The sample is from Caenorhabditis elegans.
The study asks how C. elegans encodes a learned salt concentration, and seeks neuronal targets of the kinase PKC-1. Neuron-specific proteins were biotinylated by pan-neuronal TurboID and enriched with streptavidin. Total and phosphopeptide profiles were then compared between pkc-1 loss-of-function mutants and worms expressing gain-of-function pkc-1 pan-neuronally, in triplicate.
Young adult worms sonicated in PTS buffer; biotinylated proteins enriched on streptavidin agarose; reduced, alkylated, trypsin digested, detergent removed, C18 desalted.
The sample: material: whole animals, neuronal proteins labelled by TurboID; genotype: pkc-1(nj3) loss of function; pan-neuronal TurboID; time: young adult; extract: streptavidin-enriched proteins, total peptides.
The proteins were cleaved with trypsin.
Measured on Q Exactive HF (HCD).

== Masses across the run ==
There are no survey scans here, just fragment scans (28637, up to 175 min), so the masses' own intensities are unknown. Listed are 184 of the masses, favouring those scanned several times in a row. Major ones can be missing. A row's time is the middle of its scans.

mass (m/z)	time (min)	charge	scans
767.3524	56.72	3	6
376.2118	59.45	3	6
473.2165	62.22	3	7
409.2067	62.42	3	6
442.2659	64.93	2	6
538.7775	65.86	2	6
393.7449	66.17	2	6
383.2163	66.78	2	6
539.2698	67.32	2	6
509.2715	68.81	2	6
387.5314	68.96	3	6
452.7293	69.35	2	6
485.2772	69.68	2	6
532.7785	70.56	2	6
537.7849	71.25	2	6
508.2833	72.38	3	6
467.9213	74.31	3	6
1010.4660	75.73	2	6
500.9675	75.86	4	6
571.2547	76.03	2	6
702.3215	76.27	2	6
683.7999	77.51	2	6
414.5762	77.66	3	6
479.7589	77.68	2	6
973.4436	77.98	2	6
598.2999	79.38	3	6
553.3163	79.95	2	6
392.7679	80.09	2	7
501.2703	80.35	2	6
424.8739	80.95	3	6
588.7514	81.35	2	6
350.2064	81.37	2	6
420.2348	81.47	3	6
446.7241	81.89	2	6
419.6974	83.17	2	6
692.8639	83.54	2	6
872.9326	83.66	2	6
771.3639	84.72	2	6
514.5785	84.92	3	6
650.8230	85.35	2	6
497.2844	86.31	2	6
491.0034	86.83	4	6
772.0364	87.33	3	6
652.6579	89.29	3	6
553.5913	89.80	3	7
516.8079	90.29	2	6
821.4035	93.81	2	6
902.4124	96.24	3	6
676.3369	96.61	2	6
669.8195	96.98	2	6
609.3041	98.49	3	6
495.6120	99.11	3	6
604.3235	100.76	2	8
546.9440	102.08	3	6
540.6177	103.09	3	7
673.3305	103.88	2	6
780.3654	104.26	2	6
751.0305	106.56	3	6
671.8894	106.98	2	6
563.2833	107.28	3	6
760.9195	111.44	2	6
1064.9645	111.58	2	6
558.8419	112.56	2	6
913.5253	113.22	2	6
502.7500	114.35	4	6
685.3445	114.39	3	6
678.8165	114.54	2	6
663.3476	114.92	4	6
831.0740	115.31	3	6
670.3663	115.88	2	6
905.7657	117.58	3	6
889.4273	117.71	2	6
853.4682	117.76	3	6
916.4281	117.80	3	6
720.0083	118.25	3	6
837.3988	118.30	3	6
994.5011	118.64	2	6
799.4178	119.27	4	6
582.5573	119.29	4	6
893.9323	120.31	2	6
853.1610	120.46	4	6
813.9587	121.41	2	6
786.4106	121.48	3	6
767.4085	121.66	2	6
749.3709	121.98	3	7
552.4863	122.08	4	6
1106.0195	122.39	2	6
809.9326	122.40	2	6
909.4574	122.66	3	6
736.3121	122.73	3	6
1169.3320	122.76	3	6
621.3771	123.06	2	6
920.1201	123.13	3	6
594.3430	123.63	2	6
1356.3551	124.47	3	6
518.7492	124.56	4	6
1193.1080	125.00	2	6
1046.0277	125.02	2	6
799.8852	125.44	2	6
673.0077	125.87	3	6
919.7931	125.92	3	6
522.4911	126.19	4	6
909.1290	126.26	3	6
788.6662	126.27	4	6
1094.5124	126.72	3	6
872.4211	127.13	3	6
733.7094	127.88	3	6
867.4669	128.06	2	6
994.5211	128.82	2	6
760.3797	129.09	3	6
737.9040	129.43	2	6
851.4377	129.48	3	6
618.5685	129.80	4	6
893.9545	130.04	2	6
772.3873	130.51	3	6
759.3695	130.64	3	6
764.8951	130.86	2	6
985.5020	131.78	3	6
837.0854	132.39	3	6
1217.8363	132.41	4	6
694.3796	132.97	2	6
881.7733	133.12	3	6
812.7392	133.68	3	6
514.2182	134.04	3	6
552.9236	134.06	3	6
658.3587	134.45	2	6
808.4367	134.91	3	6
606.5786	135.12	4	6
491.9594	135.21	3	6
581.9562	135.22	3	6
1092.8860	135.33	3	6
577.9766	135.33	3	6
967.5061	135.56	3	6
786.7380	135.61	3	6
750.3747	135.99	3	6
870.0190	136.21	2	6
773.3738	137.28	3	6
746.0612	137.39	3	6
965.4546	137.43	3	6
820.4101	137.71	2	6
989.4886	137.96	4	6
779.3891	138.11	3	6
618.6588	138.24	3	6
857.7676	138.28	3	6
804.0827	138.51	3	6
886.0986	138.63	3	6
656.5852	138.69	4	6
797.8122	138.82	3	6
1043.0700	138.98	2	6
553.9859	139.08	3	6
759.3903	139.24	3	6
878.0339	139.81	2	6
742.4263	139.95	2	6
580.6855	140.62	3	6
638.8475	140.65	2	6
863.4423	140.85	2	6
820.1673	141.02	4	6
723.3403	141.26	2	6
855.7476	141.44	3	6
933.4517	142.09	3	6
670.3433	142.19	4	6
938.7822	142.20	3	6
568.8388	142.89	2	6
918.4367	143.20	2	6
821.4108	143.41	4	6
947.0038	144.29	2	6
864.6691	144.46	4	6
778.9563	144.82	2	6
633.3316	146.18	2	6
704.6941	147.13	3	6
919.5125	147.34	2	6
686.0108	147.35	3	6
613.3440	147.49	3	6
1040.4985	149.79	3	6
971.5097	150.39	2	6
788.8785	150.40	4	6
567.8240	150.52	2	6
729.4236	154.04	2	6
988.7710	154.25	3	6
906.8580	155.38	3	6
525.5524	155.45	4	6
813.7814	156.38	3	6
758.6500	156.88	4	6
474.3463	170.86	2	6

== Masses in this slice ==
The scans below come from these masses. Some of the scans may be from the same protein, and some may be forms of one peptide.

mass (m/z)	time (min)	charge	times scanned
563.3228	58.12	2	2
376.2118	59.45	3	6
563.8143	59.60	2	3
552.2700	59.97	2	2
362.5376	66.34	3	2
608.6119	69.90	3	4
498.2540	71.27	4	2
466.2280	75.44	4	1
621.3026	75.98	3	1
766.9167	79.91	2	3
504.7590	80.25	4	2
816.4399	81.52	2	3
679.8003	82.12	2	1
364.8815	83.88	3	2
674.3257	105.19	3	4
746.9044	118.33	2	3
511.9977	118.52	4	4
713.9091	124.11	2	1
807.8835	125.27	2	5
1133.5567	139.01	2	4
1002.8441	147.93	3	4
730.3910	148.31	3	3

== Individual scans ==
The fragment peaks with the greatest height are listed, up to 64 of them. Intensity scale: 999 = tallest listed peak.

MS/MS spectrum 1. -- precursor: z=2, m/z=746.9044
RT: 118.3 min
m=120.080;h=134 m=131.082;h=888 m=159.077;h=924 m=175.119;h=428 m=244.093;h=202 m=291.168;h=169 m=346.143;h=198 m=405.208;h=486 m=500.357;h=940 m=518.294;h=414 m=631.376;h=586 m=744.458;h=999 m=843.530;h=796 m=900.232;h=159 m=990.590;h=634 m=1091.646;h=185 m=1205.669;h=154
Top candidate: SAENTFVIILNGSK 99%
Protein: Acetyl-CoA carboxylase (pod-2, H2L0M0)
Fragment annotation:
120.08 Imm-F
131.08 a2
159.08 b2
244.09 int(EN)
291.17 y3
405.21 y4
518.29 y5
631.38 y6
744.46 y7
843.53 y8
990.59 y9
1091.65 y10
1205.67 y11

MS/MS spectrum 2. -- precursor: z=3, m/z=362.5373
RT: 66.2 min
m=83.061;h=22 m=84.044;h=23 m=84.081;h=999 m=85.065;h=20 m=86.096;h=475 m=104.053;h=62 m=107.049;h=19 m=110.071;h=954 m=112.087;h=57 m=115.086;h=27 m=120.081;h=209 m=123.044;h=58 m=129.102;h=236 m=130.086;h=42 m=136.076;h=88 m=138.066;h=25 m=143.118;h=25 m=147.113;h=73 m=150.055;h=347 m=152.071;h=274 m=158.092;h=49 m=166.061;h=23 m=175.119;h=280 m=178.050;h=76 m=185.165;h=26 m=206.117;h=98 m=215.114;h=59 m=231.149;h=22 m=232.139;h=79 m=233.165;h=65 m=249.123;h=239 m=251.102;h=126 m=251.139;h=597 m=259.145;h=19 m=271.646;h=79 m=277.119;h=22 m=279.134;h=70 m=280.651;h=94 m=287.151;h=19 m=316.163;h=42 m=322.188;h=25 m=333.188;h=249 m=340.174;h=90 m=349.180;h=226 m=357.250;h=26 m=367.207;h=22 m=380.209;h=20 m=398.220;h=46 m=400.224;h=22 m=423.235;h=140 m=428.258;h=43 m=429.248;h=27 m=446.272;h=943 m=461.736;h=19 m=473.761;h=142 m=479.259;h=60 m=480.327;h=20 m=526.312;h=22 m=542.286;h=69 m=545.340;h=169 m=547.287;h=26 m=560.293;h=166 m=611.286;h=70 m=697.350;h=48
Top candidate: KFLHHTFR 99%
Protein: Acetyl-CoA carboxylase (pod-2, H2L0M0)
Fragment annotation:
84.08 Imm-K-NH3
86.10 Imm-L/I
110.07 Imm-H
112.09 Imm-R-NH3
120.08 Imm-F
158.09 y1-NH3
175.12 y1
259.15 b2-NH3
271.65 y4-H2O 2+
280.65 y4 2+
322.19 y2
340.17 y5-H2O 2+
349.18 y5 2+
398.22 int(FLH)
423.24 y3
479.26 y7 2+
526.31 b4
542.29 y4-H2O
560.29 y4
697.35 y5

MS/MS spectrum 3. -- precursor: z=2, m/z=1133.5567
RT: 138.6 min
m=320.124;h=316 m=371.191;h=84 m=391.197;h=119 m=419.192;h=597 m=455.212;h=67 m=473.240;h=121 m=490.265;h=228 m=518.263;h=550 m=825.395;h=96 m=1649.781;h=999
Top candidate: GDFVVVPEDLLEQAC[Carbamidomethyl]VANYK 90%
Protein: Acetyl-CoA carboxylase (pod-2, H2L0M0)
Fragment annotation:
320.12 b3
371.19 int(LEQ)
391.20 a4
419.19 b4
455.21 int(PEDL)
490.27 a5
518.26 b5
825.40 y7
1649.78 y14

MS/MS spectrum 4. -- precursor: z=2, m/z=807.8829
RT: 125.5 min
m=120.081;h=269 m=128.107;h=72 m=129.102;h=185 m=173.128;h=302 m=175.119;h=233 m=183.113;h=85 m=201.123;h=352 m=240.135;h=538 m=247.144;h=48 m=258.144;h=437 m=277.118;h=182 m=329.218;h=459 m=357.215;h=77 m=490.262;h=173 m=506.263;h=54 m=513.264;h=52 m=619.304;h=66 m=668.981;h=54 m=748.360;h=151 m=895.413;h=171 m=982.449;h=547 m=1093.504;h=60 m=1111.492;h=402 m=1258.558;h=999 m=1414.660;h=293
Top candidate: VTGVFESFEESIDR 99%
Protein: Acetyl-CoA carboxylase (pod-2, H2L0M0)
Fragment annotation:
120.08 Imm-F
173.13 a2
175.12 y1
183.11 b2-H2O
201.12 b2
240.14 b3-H2O
247.14 int(VF)
258.14 b3
277.12 int(FE)
329.22 a4
357.22 b4
490.26 y4
619.30 y5
895.41 y7
982.45 y8
1111.49 y9
1258.56 y10
1414.66 y12

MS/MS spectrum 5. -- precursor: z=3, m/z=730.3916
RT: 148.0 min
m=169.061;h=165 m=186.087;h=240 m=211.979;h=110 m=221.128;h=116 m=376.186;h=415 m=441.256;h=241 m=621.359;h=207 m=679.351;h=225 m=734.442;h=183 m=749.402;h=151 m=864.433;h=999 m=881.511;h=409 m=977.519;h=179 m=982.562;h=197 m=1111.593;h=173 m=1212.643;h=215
Top candidate: GQVRPPNDLTETFIFDLVK 99%
Protein: Acetyl-CoA carboxylase (pod-2, H2L0M0)
Fragment annotation:
169.06 b2-NH3
186.09 b2
221.13 b4 2+
376.19 int(IFD)
441.26 b4
621.36 y5
734.44 y6
749.40 b7
864.43 b8
881.51 y7
977.52 b9
982.56 y8
1111.59 y9
1212.64 y10

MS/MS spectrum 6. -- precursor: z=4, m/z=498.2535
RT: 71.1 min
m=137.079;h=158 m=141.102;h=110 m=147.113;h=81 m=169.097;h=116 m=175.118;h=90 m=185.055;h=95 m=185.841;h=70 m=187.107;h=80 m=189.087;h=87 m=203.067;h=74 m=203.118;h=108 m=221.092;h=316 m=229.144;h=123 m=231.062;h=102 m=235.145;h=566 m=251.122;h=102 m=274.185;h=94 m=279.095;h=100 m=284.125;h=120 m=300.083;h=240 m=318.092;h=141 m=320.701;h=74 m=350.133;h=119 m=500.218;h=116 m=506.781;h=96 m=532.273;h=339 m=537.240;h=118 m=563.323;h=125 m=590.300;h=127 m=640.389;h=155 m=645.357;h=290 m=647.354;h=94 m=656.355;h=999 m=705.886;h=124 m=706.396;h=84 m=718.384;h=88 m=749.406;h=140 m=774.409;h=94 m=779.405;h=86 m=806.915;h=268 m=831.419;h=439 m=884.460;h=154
Top candidate: VYDDSVGEIKEDHLSRK 99%
Protein: Acetyl-CoA carboxylase (pod-2, H2L0M0)
Fragment annotation:
147.11 y1
169.10 int(SV-H2O)
185.06 int(DS-H2O)
187.11 int(SV)
203.07 int(DS)
231.06 int(DD)
235.15 a2
300.08 int(DDS-H2O)
318.09 int(DDS)
320.70 y5 2+
506.78 y8 2+
563.32 y9 2+
640.39 y5
647.35 y11-H2O 2+
656.36 y11 2+
705.89 y12 2+
749.41 y13 2+
806.92 y14 2+
884.46 y7
Probably mixed in: YGEIEEVR, charge 2, m/z 497.75; its peaks: y1 175.12, b2 221.09, b3 350.13, y4 532.27, y5 645.36, y7 831.42

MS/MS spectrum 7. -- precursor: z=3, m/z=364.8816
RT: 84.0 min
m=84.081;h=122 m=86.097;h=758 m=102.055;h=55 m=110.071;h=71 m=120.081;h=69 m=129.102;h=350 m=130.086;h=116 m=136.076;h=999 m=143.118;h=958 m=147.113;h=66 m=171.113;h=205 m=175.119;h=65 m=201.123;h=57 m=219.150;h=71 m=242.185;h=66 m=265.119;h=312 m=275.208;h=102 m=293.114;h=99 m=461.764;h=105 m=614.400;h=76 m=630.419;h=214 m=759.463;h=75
Top candidate: AVYEELLKK 99%
Protein: E1 ubiquitin-activating enzyme (uba-1, Q27481)
Fragment annotation:
84.08 Imm-K-NH3
86.10 Imm-L/I
102.06 Imm-E
129.10 y1-H2O
130.09 y1-NH3
136.08 Imm-Y
143.12 a2
147.11 y1
171.11 b2
242.19 int(LK)
265.12 int(YE-CO)
275.21 y2
293.11 int(YE)
461.76 y7 2+
630.42 y5
759.46 y6

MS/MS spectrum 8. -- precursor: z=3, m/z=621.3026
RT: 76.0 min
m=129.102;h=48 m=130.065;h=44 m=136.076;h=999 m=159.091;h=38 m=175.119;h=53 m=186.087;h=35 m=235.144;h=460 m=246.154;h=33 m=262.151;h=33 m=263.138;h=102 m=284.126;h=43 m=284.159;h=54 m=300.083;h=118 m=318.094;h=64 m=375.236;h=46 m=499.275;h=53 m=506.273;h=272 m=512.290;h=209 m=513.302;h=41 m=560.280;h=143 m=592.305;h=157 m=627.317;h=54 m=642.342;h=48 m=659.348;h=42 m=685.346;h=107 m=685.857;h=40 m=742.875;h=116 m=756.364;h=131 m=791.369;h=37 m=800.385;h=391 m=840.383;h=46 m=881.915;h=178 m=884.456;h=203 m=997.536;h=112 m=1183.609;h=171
Compared with scan 6, the neutral mass is about 128.10 Da lighter. Shifted by that mass, divided by the ion's charge: scan 6's y5 to 512.29 (y4 here), y7 to 756.36 (y6 here), y9 2+ to 499.28 (y8 2+ here), y11 2+ to 592.31 (y10 2+ here), y13 2+ to 685.35 (y12 2+ here).
Top candidate: VYDDSVGEIKEDHLSR 99%
Protein: Acetyl-CoA carboxylase (pod-2, H2L0M0)
Fragment annotation:
136.08 Imm-Y
175.12 y1
235.14 a2
262.15 y2
263.14 b2
300.08 int(DDS-H2O)
318.09 int(DDS)
375.24 y3
499.28 y8 2+
512.29 y4
592.31 y10 2+
627.32 y5
685.35 y12 2+
742.88 y13 2+
756.36 y6
791.37 y14-H2O 2+
800.39 y14 2+
881.92 y15 2+
884.46 y7
997.54 y8
1183.61 y10

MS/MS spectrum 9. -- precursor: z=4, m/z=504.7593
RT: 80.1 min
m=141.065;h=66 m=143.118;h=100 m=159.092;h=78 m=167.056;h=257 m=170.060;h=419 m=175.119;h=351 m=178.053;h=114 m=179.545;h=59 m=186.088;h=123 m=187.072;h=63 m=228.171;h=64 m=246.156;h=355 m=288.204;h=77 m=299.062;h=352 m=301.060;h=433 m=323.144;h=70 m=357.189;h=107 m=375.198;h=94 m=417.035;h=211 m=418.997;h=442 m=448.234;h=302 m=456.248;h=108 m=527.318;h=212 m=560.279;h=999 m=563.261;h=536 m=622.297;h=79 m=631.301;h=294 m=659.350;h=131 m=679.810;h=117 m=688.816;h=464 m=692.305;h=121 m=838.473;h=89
Top candidate: VKDALIDARPSSAEDC[Carbamidomethyl]IR 99%
Protein: E1 ubiquitin-activating enzyme (uba-1, Q27481)
Fragment annotation:
175.12 y1
228.17 b2
288.20 y2
448.23 y3
527.32 b5
563.26 y4
622.30 y11-H2O 2+
631.30 y11 2+
679.81 y12-H2O 2+
688.82 y12 2+
692.31 y5

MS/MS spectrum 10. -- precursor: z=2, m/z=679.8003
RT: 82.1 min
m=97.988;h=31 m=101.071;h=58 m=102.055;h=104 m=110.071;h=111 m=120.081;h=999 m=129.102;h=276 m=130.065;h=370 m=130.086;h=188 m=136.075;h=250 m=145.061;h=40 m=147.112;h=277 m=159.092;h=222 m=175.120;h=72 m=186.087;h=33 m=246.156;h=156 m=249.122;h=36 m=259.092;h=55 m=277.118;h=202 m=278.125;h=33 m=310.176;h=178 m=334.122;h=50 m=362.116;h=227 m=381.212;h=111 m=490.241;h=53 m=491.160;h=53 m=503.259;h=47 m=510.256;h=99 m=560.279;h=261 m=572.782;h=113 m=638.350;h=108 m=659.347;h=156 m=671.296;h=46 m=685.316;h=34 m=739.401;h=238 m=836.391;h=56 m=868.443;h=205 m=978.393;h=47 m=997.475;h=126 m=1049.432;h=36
Top candidate: C[Pyro-carbamidomethyl]AFEETKEAYK 75%
Protein: Acetyl-CoA carboxylase (pod-2, H2L0M0), if the peptide is right
Fragment annotation:
102.06 Imm-E
120.08 Imm-F
129.10 y1-H2O
130.09 y1-NH3
136.08 Imm-Y
147.11 y1
249.12 int(FE-CO)
259.09 int(EE)
277.12 int(FE)
310.18 y2
334.12 a3
362.12 b3
381.21 y3
490.24 y8-H2O 2+
491.16 b4
510.26 y4
572.78 y9 2+
638.35 y5
671.30 precursor-NH3 2+
739.40 y6
868.44 y7
978.39 b8
997.48 y8
1049.43 b9

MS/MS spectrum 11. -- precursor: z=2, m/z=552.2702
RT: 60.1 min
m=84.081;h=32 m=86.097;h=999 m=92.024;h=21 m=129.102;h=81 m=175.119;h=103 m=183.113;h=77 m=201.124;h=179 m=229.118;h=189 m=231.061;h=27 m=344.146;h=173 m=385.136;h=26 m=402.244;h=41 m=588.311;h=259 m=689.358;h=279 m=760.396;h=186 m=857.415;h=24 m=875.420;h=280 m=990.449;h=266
Top candidate: IDDATGEQVR 99%
Protein: E1 ubiquitin-activating enzyme (uba-1, Q27481)
Fragment annotation:
86.10 Imm-L/I
175.12 y1
201.12 a2
229.12 b2
231.06 int(DD)
344.15 b3
402.24 y3
588.31 y5
689.36 y6
760.40 y7
857.42 y8-H2O
875.42 y8
990.45 y9

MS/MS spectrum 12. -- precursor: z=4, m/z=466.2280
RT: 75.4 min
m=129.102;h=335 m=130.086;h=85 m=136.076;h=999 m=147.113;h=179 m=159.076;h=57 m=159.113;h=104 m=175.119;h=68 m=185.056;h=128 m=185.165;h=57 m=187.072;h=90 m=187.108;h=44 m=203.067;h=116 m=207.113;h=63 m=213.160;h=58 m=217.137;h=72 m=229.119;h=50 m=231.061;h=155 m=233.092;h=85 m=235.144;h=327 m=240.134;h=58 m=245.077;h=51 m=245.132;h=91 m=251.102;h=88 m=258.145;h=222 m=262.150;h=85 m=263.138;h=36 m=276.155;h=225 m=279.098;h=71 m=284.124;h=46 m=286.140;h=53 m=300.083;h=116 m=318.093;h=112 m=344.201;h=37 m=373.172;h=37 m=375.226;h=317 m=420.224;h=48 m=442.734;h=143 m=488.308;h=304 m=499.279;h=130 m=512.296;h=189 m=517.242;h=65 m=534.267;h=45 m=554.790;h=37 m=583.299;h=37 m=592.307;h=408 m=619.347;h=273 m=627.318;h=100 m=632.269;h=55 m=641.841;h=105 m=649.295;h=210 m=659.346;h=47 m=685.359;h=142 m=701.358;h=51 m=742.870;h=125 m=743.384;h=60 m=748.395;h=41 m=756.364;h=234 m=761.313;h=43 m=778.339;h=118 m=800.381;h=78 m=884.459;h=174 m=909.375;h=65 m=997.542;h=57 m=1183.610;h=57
Same neutral mass as scan 8, at another charge. Shared peaks include scan 8's y7, y8, y8 2+, y10, y10 2+, y12 2+, y13 2+ and y14 2+.
Top candidate: VYDDSVGEIKEDHLSR 99%
Protein: Acetyl-CoA carboxylase (pod-2, H2L0M0)
Fragment annotation:
136.08 Imm-Y
159.08 int(GE-CO)
159.11 int(SV-CO)
175.12 y1
185.06 int(DS-H2O)
187.07 int(GE)
187.11 int(SV)
203.07 int(DS)
231.06 int(DD)
235.14 a2
240.13 int(KE-H2O)
245.08 int(ED)
245.13 b2-H2O
251.10 int(YD-CO)
258.15 int(KE)
262.15 y2
263.14 b2
279.10 int(YD)
286.14 int(VGE)
300.08 int(DDS-H2O)
318.09 int(DDS)
373.17 int(KED)
442.73 y7 2+
499.28 y8 2+
512.30 y4
554.79 y9-H2O 2+
583.30 y10-H2O 2+
592.31 y10 2+
627.32 y5
641.84 y11 2+
685.36 y12 2+
742.87 y13 2+
756.36 y6
800.38 y14 2+
884.46 y7
997.54 y8
1183.61 y10
Probably mixed in: KSFGNDEMLVEK, charge 3, m/z 466.23; its peaks: y1 147.11, y2 276.16, y3 375.23, b4 420.22, y4 488.31, b5 534.27, y5 619.35, b6 649.30, y6 748.40, b7 778.34, b8 909.38

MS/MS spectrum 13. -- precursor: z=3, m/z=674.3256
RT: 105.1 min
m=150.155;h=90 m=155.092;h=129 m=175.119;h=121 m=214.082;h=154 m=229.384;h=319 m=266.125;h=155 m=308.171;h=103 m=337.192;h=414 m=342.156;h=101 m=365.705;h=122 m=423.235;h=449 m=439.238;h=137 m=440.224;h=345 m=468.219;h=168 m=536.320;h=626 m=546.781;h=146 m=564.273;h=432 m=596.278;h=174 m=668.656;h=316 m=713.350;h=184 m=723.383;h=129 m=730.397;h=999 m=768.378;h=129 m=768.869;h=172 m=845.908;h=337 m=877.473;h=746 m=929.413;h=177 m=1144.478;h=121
Top candidate: GSSVHQFADSQFGHIFTR 99%
Protein: Acetyl-CoA carboxylase (pod-2, H2L0M0)
Fragment annotation:
175.12 y1
214.08 b3-H2O
266.13 int(HQ)
308.17 int(GHI)
337.19 y5 2+
342.16 int(FGH)
365.71 y6 2+
423.24 y3
439.24 y7 2+
440.22 a5
468.22 b5
536.32 y4
546.78 y9 2+
596.28 b6
668.66 precursor-NH3 3+
713.35 y12 2+
730.40 y6
768.38 y13-H2O 2+
768.87 y13-NH3 2+
845.91 y14 2+
877.47 y7
929.41 b9

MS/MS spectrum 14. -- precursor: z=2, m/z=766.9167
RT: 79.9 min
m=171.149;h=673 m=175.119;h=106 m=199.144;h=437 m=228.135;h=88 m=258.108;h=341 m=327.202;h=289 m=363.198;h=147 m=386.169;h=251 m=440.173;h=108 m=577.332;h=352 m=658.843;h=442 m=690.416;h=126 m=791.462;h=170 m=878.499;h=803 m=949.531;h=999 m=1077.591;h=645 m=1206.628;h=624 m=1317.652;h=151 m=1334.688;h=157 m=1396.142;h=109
Top candidate: VVQEQASTLTLTSR 99%
Protein: Probable ornithine aminotransferase, mitochondrial (oatr-1, Q18040)
Fragment annotation:
171.15 a2
175.12 y1
199.14 b2
228.14 int(VQ)
258.11 int(QE)
327.20 b3
363.20 y3
386.17 int(QEQ)
577.33 y5
658.84 y12-H2O 2+
690.42 y6
791.46 y7
878.50 y8
949.53 y9
1077.59 y10
1206.63 y11
1317.65 y12-NH3
1334.69 y12

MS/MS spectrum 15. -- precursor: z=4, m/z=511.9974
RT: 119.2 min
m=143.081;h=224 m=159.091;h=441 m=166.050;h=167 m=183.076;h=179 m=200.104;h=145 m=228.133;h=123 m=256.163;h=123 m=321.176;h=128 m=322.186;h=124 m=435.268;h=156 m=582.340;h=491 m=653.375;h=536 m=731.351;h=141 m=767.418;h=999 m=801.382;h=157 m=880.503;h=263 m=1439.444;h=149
Top candidate: AQPFHGTFLEWSWHSSK 90%
Protein: Acetyl-CoA carboxylase (pod-2, H2L0M0)
Fragment annotation:
159.09 Imm-W
183.08 b2-NH3
200.10 b2
321.18 y3
731.35 y6
801.38 y13 2+

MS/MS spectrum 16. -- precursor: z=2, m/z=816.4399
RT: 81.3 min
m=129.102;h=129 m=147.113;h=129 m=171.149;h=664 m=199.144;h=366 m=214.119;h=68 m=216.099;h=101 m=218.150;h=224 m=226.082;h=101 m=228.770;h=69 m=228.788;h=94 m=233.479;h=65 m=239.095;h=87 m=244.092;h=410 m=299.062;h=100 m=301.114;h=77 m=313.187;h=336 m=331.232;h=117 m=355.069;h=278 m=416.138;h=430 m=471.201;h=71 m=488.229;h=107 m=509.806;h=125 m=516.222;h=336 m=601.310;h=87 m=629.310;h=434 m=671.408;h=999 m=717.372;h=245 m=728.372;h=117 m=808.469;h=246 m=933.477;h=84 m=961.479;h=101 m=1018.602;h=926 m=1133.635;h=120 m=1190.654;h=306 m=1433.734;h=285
Top candidate: VVNEGDPIHPGSVLAK 99%
Protein: Acetyl-CoA carboxylase (pod-2, H2L0M0)
Fragment annotation:
129.10 y1-H2O
147.11 y1
171.15 a2
199.14 b2
214.12 int(VN)
216.10 int(NE-CO)
218.15 y2
226.08 int(NE-H2O)
244.09 int(NE)
301.11 int(NEG)
313.19 b3
331.23 y3
416.14 int(NEGD)
509.81 y10 2+
671.41 y7
717.37 y14 2+
808.47 y8
933.48 a9
961.48 b9
1018.60 y10
1133.64 y11
1190.65 y12
1433.73 y14

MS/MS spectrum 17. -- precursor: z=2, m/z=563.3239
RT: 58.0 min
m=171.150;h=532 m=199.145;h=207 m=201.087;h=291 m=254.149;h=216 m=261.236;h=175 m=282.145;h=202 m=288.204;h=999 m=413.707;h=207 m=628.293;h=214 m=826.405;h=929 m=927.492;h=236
Top candidate: VVNGQKPDIR 60%
Protein: Acetyl-CoA carboxylase (pod-2, H2L0M0), if the peptide is right
Fragment annotation:
171.15 a2
199.15 b2
288.20 y2
927.49 y8

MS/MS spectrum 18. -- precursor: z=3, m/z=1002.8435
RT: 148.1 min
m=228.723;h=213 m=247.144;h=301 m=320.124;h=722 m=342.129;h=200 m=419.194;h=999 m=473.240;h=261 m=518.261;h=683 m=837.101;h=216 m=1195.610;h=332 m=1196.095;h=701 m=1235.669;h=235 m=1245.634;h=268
Compared with scan 3, the neutral mass is about 740.41 Da heavier. Shared peaks include scan 3's b3, b4 and b5.
Top candidate: GDFVVVPEDLLEQAC[Carbamidomethyl]VANYKEGLEALK 60%
Protein: Acetyl-CoA carboxylase (pod-2, H2L0M0), if the peptide is right
Fragment annotation:
247.14 int(FV)
320.12 b3
342.13 int(PED)
419.19 b4
518.26 b5
1195.61 y21 2+
1235.67 y11

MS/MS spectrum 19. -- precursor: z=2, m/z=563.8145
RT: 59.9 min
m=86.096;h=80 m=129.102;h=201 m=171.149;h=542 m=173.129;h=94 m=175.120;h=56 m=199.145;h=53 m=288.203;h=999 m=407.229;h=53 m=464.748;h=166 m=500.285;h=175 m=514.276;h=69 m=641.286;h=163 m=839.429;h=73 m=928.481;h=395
Top candidate: VVN[Deamidated]GQKPDIR 95%
Protein: Acetyl-CoA carboxylase (pod-2, H2L0M0)
Fragment annotation:
86.10 Imm-L/I
171.15 a2
175.12 y1
199.15 b2
288.20 y2
407.23 y7 2+
464.75 y8 2+
500.29 y4
514.28 y9 2+
839.43 b8
928.48 y8

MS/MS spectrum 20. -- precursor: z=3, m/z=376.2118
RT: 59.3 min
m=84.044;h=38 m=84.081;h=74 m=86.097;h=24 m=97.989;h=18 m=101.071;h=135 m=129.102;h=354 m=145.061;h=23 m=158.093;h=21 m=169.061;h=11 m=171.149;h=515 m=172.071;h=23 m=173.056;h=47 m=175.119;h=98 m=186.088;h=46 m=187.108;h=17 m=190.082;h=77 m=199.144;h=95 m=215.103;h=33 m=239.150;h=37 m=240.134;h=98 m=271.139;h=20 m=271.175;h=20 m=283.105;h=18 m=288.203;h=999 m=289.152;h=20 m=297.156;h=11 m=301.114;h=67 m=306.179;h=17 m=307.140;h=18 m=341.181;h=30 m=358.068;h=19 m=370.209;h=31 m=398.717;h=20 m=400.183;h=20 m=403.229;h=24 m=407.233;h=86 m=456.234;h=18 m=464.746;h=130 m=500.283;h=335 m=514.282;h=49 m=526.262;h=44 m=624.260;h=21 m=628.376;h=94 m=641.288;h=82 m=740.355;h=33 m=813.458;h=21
Same neutral mass as scan 19, at another charge. Recurring here: that scan's b2, y1, y2, y4, y7 2+, y8 2+ and y9 2+.
Top candidate: VVN[Deamidated]GQKPDIR 99%
Protein: Acetyl-CoA carboxylase (pod-2, H2L0M0)
Fragment annotation:
84.04 Imm-Q-NH3
84.08 Imm-K-NH3
86.10 Imm-L/I
101.07 Imm-Q
145.06 int(N[Deamidated]G-CO)
158.09 y1-NH3
171.15 a2
173.06 int(N[Deamidated]G)
175.12 y1
186.09 int(GQ)
187.11 int(VN[Deamidated]-CO)
199.14 b2
215.10 int(VN[Deamidated])
271.18 y2-NH3
288.20 y2
301.11 int(N[Deamidated]GQ)
306.18 y5-NH3 2+
341.18 int(KPD)
370.21 precursor-H2O 3+
398.72 y7-NH3 2+
400.18 int(VN[Deamidated]GQ)
403.23 y3
407.23 y7 2+
456.23 y8-NH3 2+
464.75 y8 2+
500.28 y4
514.28 y9 2+
628.38 y5
813.46 y7

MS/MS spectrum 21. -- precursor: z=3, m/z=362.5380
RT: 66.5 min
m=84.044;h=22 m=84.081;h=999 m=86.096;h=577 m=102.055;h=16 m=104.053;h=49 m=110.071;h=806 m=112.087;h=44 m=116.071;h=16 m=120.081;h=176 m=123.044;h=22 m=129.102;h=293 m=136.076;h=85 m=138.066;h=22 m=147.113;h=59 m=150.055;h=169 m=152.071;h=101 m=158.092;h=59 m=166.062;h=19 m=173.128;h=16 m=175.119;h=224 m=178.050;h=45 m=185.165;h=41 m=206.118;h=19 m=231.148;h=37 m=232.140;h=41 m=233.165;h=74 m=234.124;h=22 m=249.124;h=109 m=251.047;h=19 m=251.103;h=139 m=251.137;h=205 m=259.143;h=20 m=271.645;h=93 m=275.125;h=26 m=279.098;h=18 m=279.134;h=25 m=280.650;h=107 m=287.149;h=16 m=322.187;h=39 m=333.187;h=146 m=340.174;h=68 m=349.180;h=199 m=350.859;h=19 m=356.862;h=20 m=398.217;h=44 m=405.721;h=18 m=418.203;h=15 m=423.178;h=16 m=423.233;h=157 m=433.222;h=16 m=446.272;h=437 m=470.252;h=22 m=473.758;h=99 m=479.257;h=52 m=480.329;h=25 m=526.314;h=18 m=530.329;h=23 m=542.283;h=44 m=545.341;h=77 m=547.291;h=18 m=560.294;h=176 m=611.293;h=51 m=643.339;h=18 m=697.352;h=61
Same precursor as scan 2 and at about the same time. Recurring here: scan 2's y1, y2, y3, y4, y4 2+, y5, y5 2+ and y7 2+.
Top candidate: KFLHHTFR 99%
Protein: Acetyl-CoA carboxylase (pod-2, H2L0M0)
Fragment annotation:
84.08 Imm-K-NH3
86.10 Imm-L/I
110.07 Imm-H
112.09 Imm-R-NH3
120.08 Imm-F
158.09 y1-NH3
175.12 y1
249.12 int(TF)
259.14 b2-NH3
271.65 y4-H2O 2+
275.13 int(HH)
280.65 y4 2+
322.19 y2
340.17 y5-H2O 2+
349.18 y5 2+
356.86 precursor-NH3 3+
398.22 int(FLH)
405.72 y6 2+
423.23 y3
470.25 y7-H2O 2+
479.26 y7 2+
526.31 b4
542.28 y4-H2O
560.29 y4
697.35 y5

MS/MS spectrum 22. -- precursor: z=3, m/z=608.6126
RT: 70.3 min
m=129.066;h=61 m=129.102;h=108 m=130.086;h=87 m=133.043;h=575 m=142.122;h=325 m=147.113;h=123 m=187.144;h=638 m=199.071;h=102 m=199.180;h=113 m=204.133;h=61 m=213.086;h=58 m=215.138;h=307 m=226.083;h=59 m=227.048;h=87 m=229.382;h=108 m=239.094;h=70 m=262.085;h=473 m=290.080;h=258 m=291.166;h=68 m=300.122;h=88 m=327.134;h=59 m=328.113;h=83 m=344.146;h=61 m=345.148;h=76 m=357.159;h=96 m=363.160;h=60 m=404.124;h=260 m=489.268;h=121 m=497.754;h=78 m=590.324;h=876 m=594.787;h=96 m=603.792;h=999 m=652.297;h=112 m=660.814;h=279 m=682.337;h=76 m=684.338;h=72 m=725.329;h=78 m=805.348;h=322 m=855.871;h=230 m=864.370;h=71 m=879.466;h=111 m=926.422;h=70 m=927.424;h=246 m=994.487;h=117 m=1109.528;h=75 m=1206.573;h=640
Top candidate: ITC[Carbamidomethyl]ENPDDSFRPSTGK 99%
Protein: Acetyl-CoA carboxylase (pod-2, H2L0M0)
Fragment annotation:
129.10 y1-H2O
130.09 y1-NH3
133.04 Imm-C(cam)
147.11 y1
187.14 a2
204.13 y2
213.09 int(PD)
215.14 b2
262.09 int(TC[Carbamidomethyl])
290.08 int(C[Carbamidomethyl]E)
328.11 int(PDD)
357.16 b3-H2O
404.12 int(C[Carbamidomethyl]EN)
489.27 y5
497.75 y9 2+
594.79 y11-H2O 2+
603.79 y11 2+
652.30 y12-NH3 2+
660.81 y12 2+
725.33 y13 2+
805.35 y14 2+
855.87 y15 2+
879.47 y8
994.49 y9
1109.53 y10
1206.57 y11

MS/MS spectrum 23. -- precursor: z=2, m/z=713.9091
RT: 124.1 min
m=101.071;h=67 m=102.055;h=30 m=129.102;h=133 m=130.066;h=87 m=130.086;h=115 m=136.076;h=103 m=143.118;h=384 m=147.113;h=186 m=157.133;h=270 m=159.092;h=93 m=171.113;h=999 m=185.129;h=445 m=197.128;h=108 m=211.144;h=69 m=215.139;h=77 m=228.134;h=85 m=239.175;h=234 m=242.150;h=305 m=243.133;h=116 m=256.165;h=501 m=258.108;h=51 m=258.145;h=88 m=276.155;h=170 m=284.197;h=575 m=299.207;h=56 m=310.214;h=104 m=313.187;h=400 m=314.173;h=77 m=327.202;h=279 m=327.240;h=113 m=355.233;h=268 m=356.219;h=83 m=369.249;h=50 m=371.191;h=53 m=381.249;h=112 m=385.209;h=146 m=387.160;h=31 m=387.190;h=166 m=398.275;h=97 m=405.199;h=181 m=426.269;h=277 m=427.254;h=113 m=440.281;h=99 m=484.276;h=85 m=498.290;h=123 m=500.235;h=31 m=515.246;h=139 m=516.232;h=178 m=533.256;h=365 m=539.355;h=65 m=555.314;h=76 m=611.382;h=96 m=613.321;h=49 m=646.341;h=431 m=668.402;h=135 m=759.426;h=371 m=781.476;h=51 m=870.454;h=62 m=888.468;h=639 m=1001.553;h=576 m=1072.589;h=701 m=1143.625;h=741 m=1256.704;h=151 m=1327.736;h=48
Top candidate: VAIAALEILQEEK 99%
Protein: Probable ornithine aminotransferase, mitochondrial (oatr-1, Q18040)
Fragment annotation:
101.07 Imm-Q
102.06 Imm-E
129.10 y1-H2O
130.09 y1-NH3
143.12 a2
147.11 y1
157.13 int(AI-CO)
171.11 b2
185.13 int(AI)
215.14 int(LE-CO)
242.15 int(LQ)
243.13 int(LE)
256.17 int(AIA)
258.11 int(QE)
258.15 y2-H2O
276.16 y2
284.20 b3
314.17 int(ALE)
327.20 int(AIAA)
327.24 a4
355.23 b4
356.22 int(LEI)
369.25 int(IAAL)
371.19 int(LQE)
385.21 int(AALE)
387.19 y3-H2O
398.28 a5
405.20 y3
426.27 b5
427.25 int(ALEI)
484.28 int(EILQ)
500.24 int(LQEE)
515.25 y4-H2O
516.23 y4-NH3
533.26 y4
539.36 b6
646.34 y5
668.40 b7
759.43 y6
781.48 b8
870.45 y7-H2O
888.47 y7
1001.55 y8
1072.59 y9
1143.63 y10
1256.70 y11
1327.74 y12

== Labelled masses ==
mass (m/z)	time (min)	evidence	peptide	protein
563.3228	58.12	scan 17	VVNGQKPDIR (uncertain)	pod-2, if the peptide is right
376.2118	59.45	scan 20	VVN[Deamidated]GQKPDIR	pod-2
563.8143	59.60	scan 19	VVN[Deamidated]GQKPDIR	pod-2
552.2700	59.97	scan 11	IDDATGEQVR	uba-1
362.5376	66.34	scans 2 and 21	KFLHHTFR	pod-2
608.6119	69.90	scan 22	ITC[Carbamidomethyl]ENPDDSFRPSTGK	pod-2
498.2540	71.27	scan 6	VYDDSVGEIKEDHLSRK	pod-2
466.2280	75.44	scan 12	VYDDSVGEIKEDHLSR	pod-2
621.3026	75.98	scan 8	VYDDSVGEIKEDHLSR	pod-2
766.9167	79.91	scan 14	VVQEQASTLTLTSR	oatr-1
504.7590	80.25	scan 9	VKDALIDARPSSAEDC[Carbamidomethyl]IR	uba-1
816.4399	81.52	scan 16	VVNEGDPIHPGSVLAK	pod-2
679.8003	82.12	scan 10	C[Pyro-carbamidomethyl]AFEETKEAYK (uncertain)	pod-2, if the peptide is right
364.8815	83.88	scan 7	AVYEELLKK	uba-1
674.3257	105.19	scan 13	GSSVHQFADSQFGHIFTR	pod-2
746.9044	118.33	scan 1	SAENTFVIILNGSK	pod-2
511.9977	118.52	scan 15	AQPFHGTFLEWSWHSSK	pod-2
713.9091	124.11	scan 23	VAIAALEILQEEK	oatr-1
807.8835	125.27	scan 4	VTGVFESFEESIDR	pod-2
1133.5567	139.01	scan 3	GDFVVVPEDLLEQAC[Carbamidomethyl]VANYK	pod-2
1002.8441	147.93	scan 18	GDFVVVPEDLLEQAC[Carbamidomethyl]VANYKEGLEALK (uncertain)	pod-2, if the peptide is right
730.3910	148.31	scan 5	GQVRPPNDLTETFIFDLVK	pod-2

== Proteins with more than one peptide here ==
- Scans 1, 2, 3, 4, 5, 6, 8, 12, 13, 15, 16, 19, 20, 21 and 22: 12 peptides of Acetyl-CoA carboxylase (pod-2, H2L0M0). These scans cover residues 113-122, 180-187, 317-336, 555-570, 591-608, 690-722, 734-747, 849-864, 876-892 and 959-975 of its 2165 residues. Scans 10, 17 and 18 may belong here too.
- Scans 7, 9 and 11: 3 peptides of E1 ubiquitin-activating enzyme (uba-1, Q27481). These scans cover residues 261-270, 741-758 and 1073-1081 of its 1113 residues.
- Scans 14 and 23: 2 peptides of Probable ornithine aminotransferase, mitochondrial (oatr-1, Q18040). These scans cover residues 81-94 and 313-325 of its 422 residues.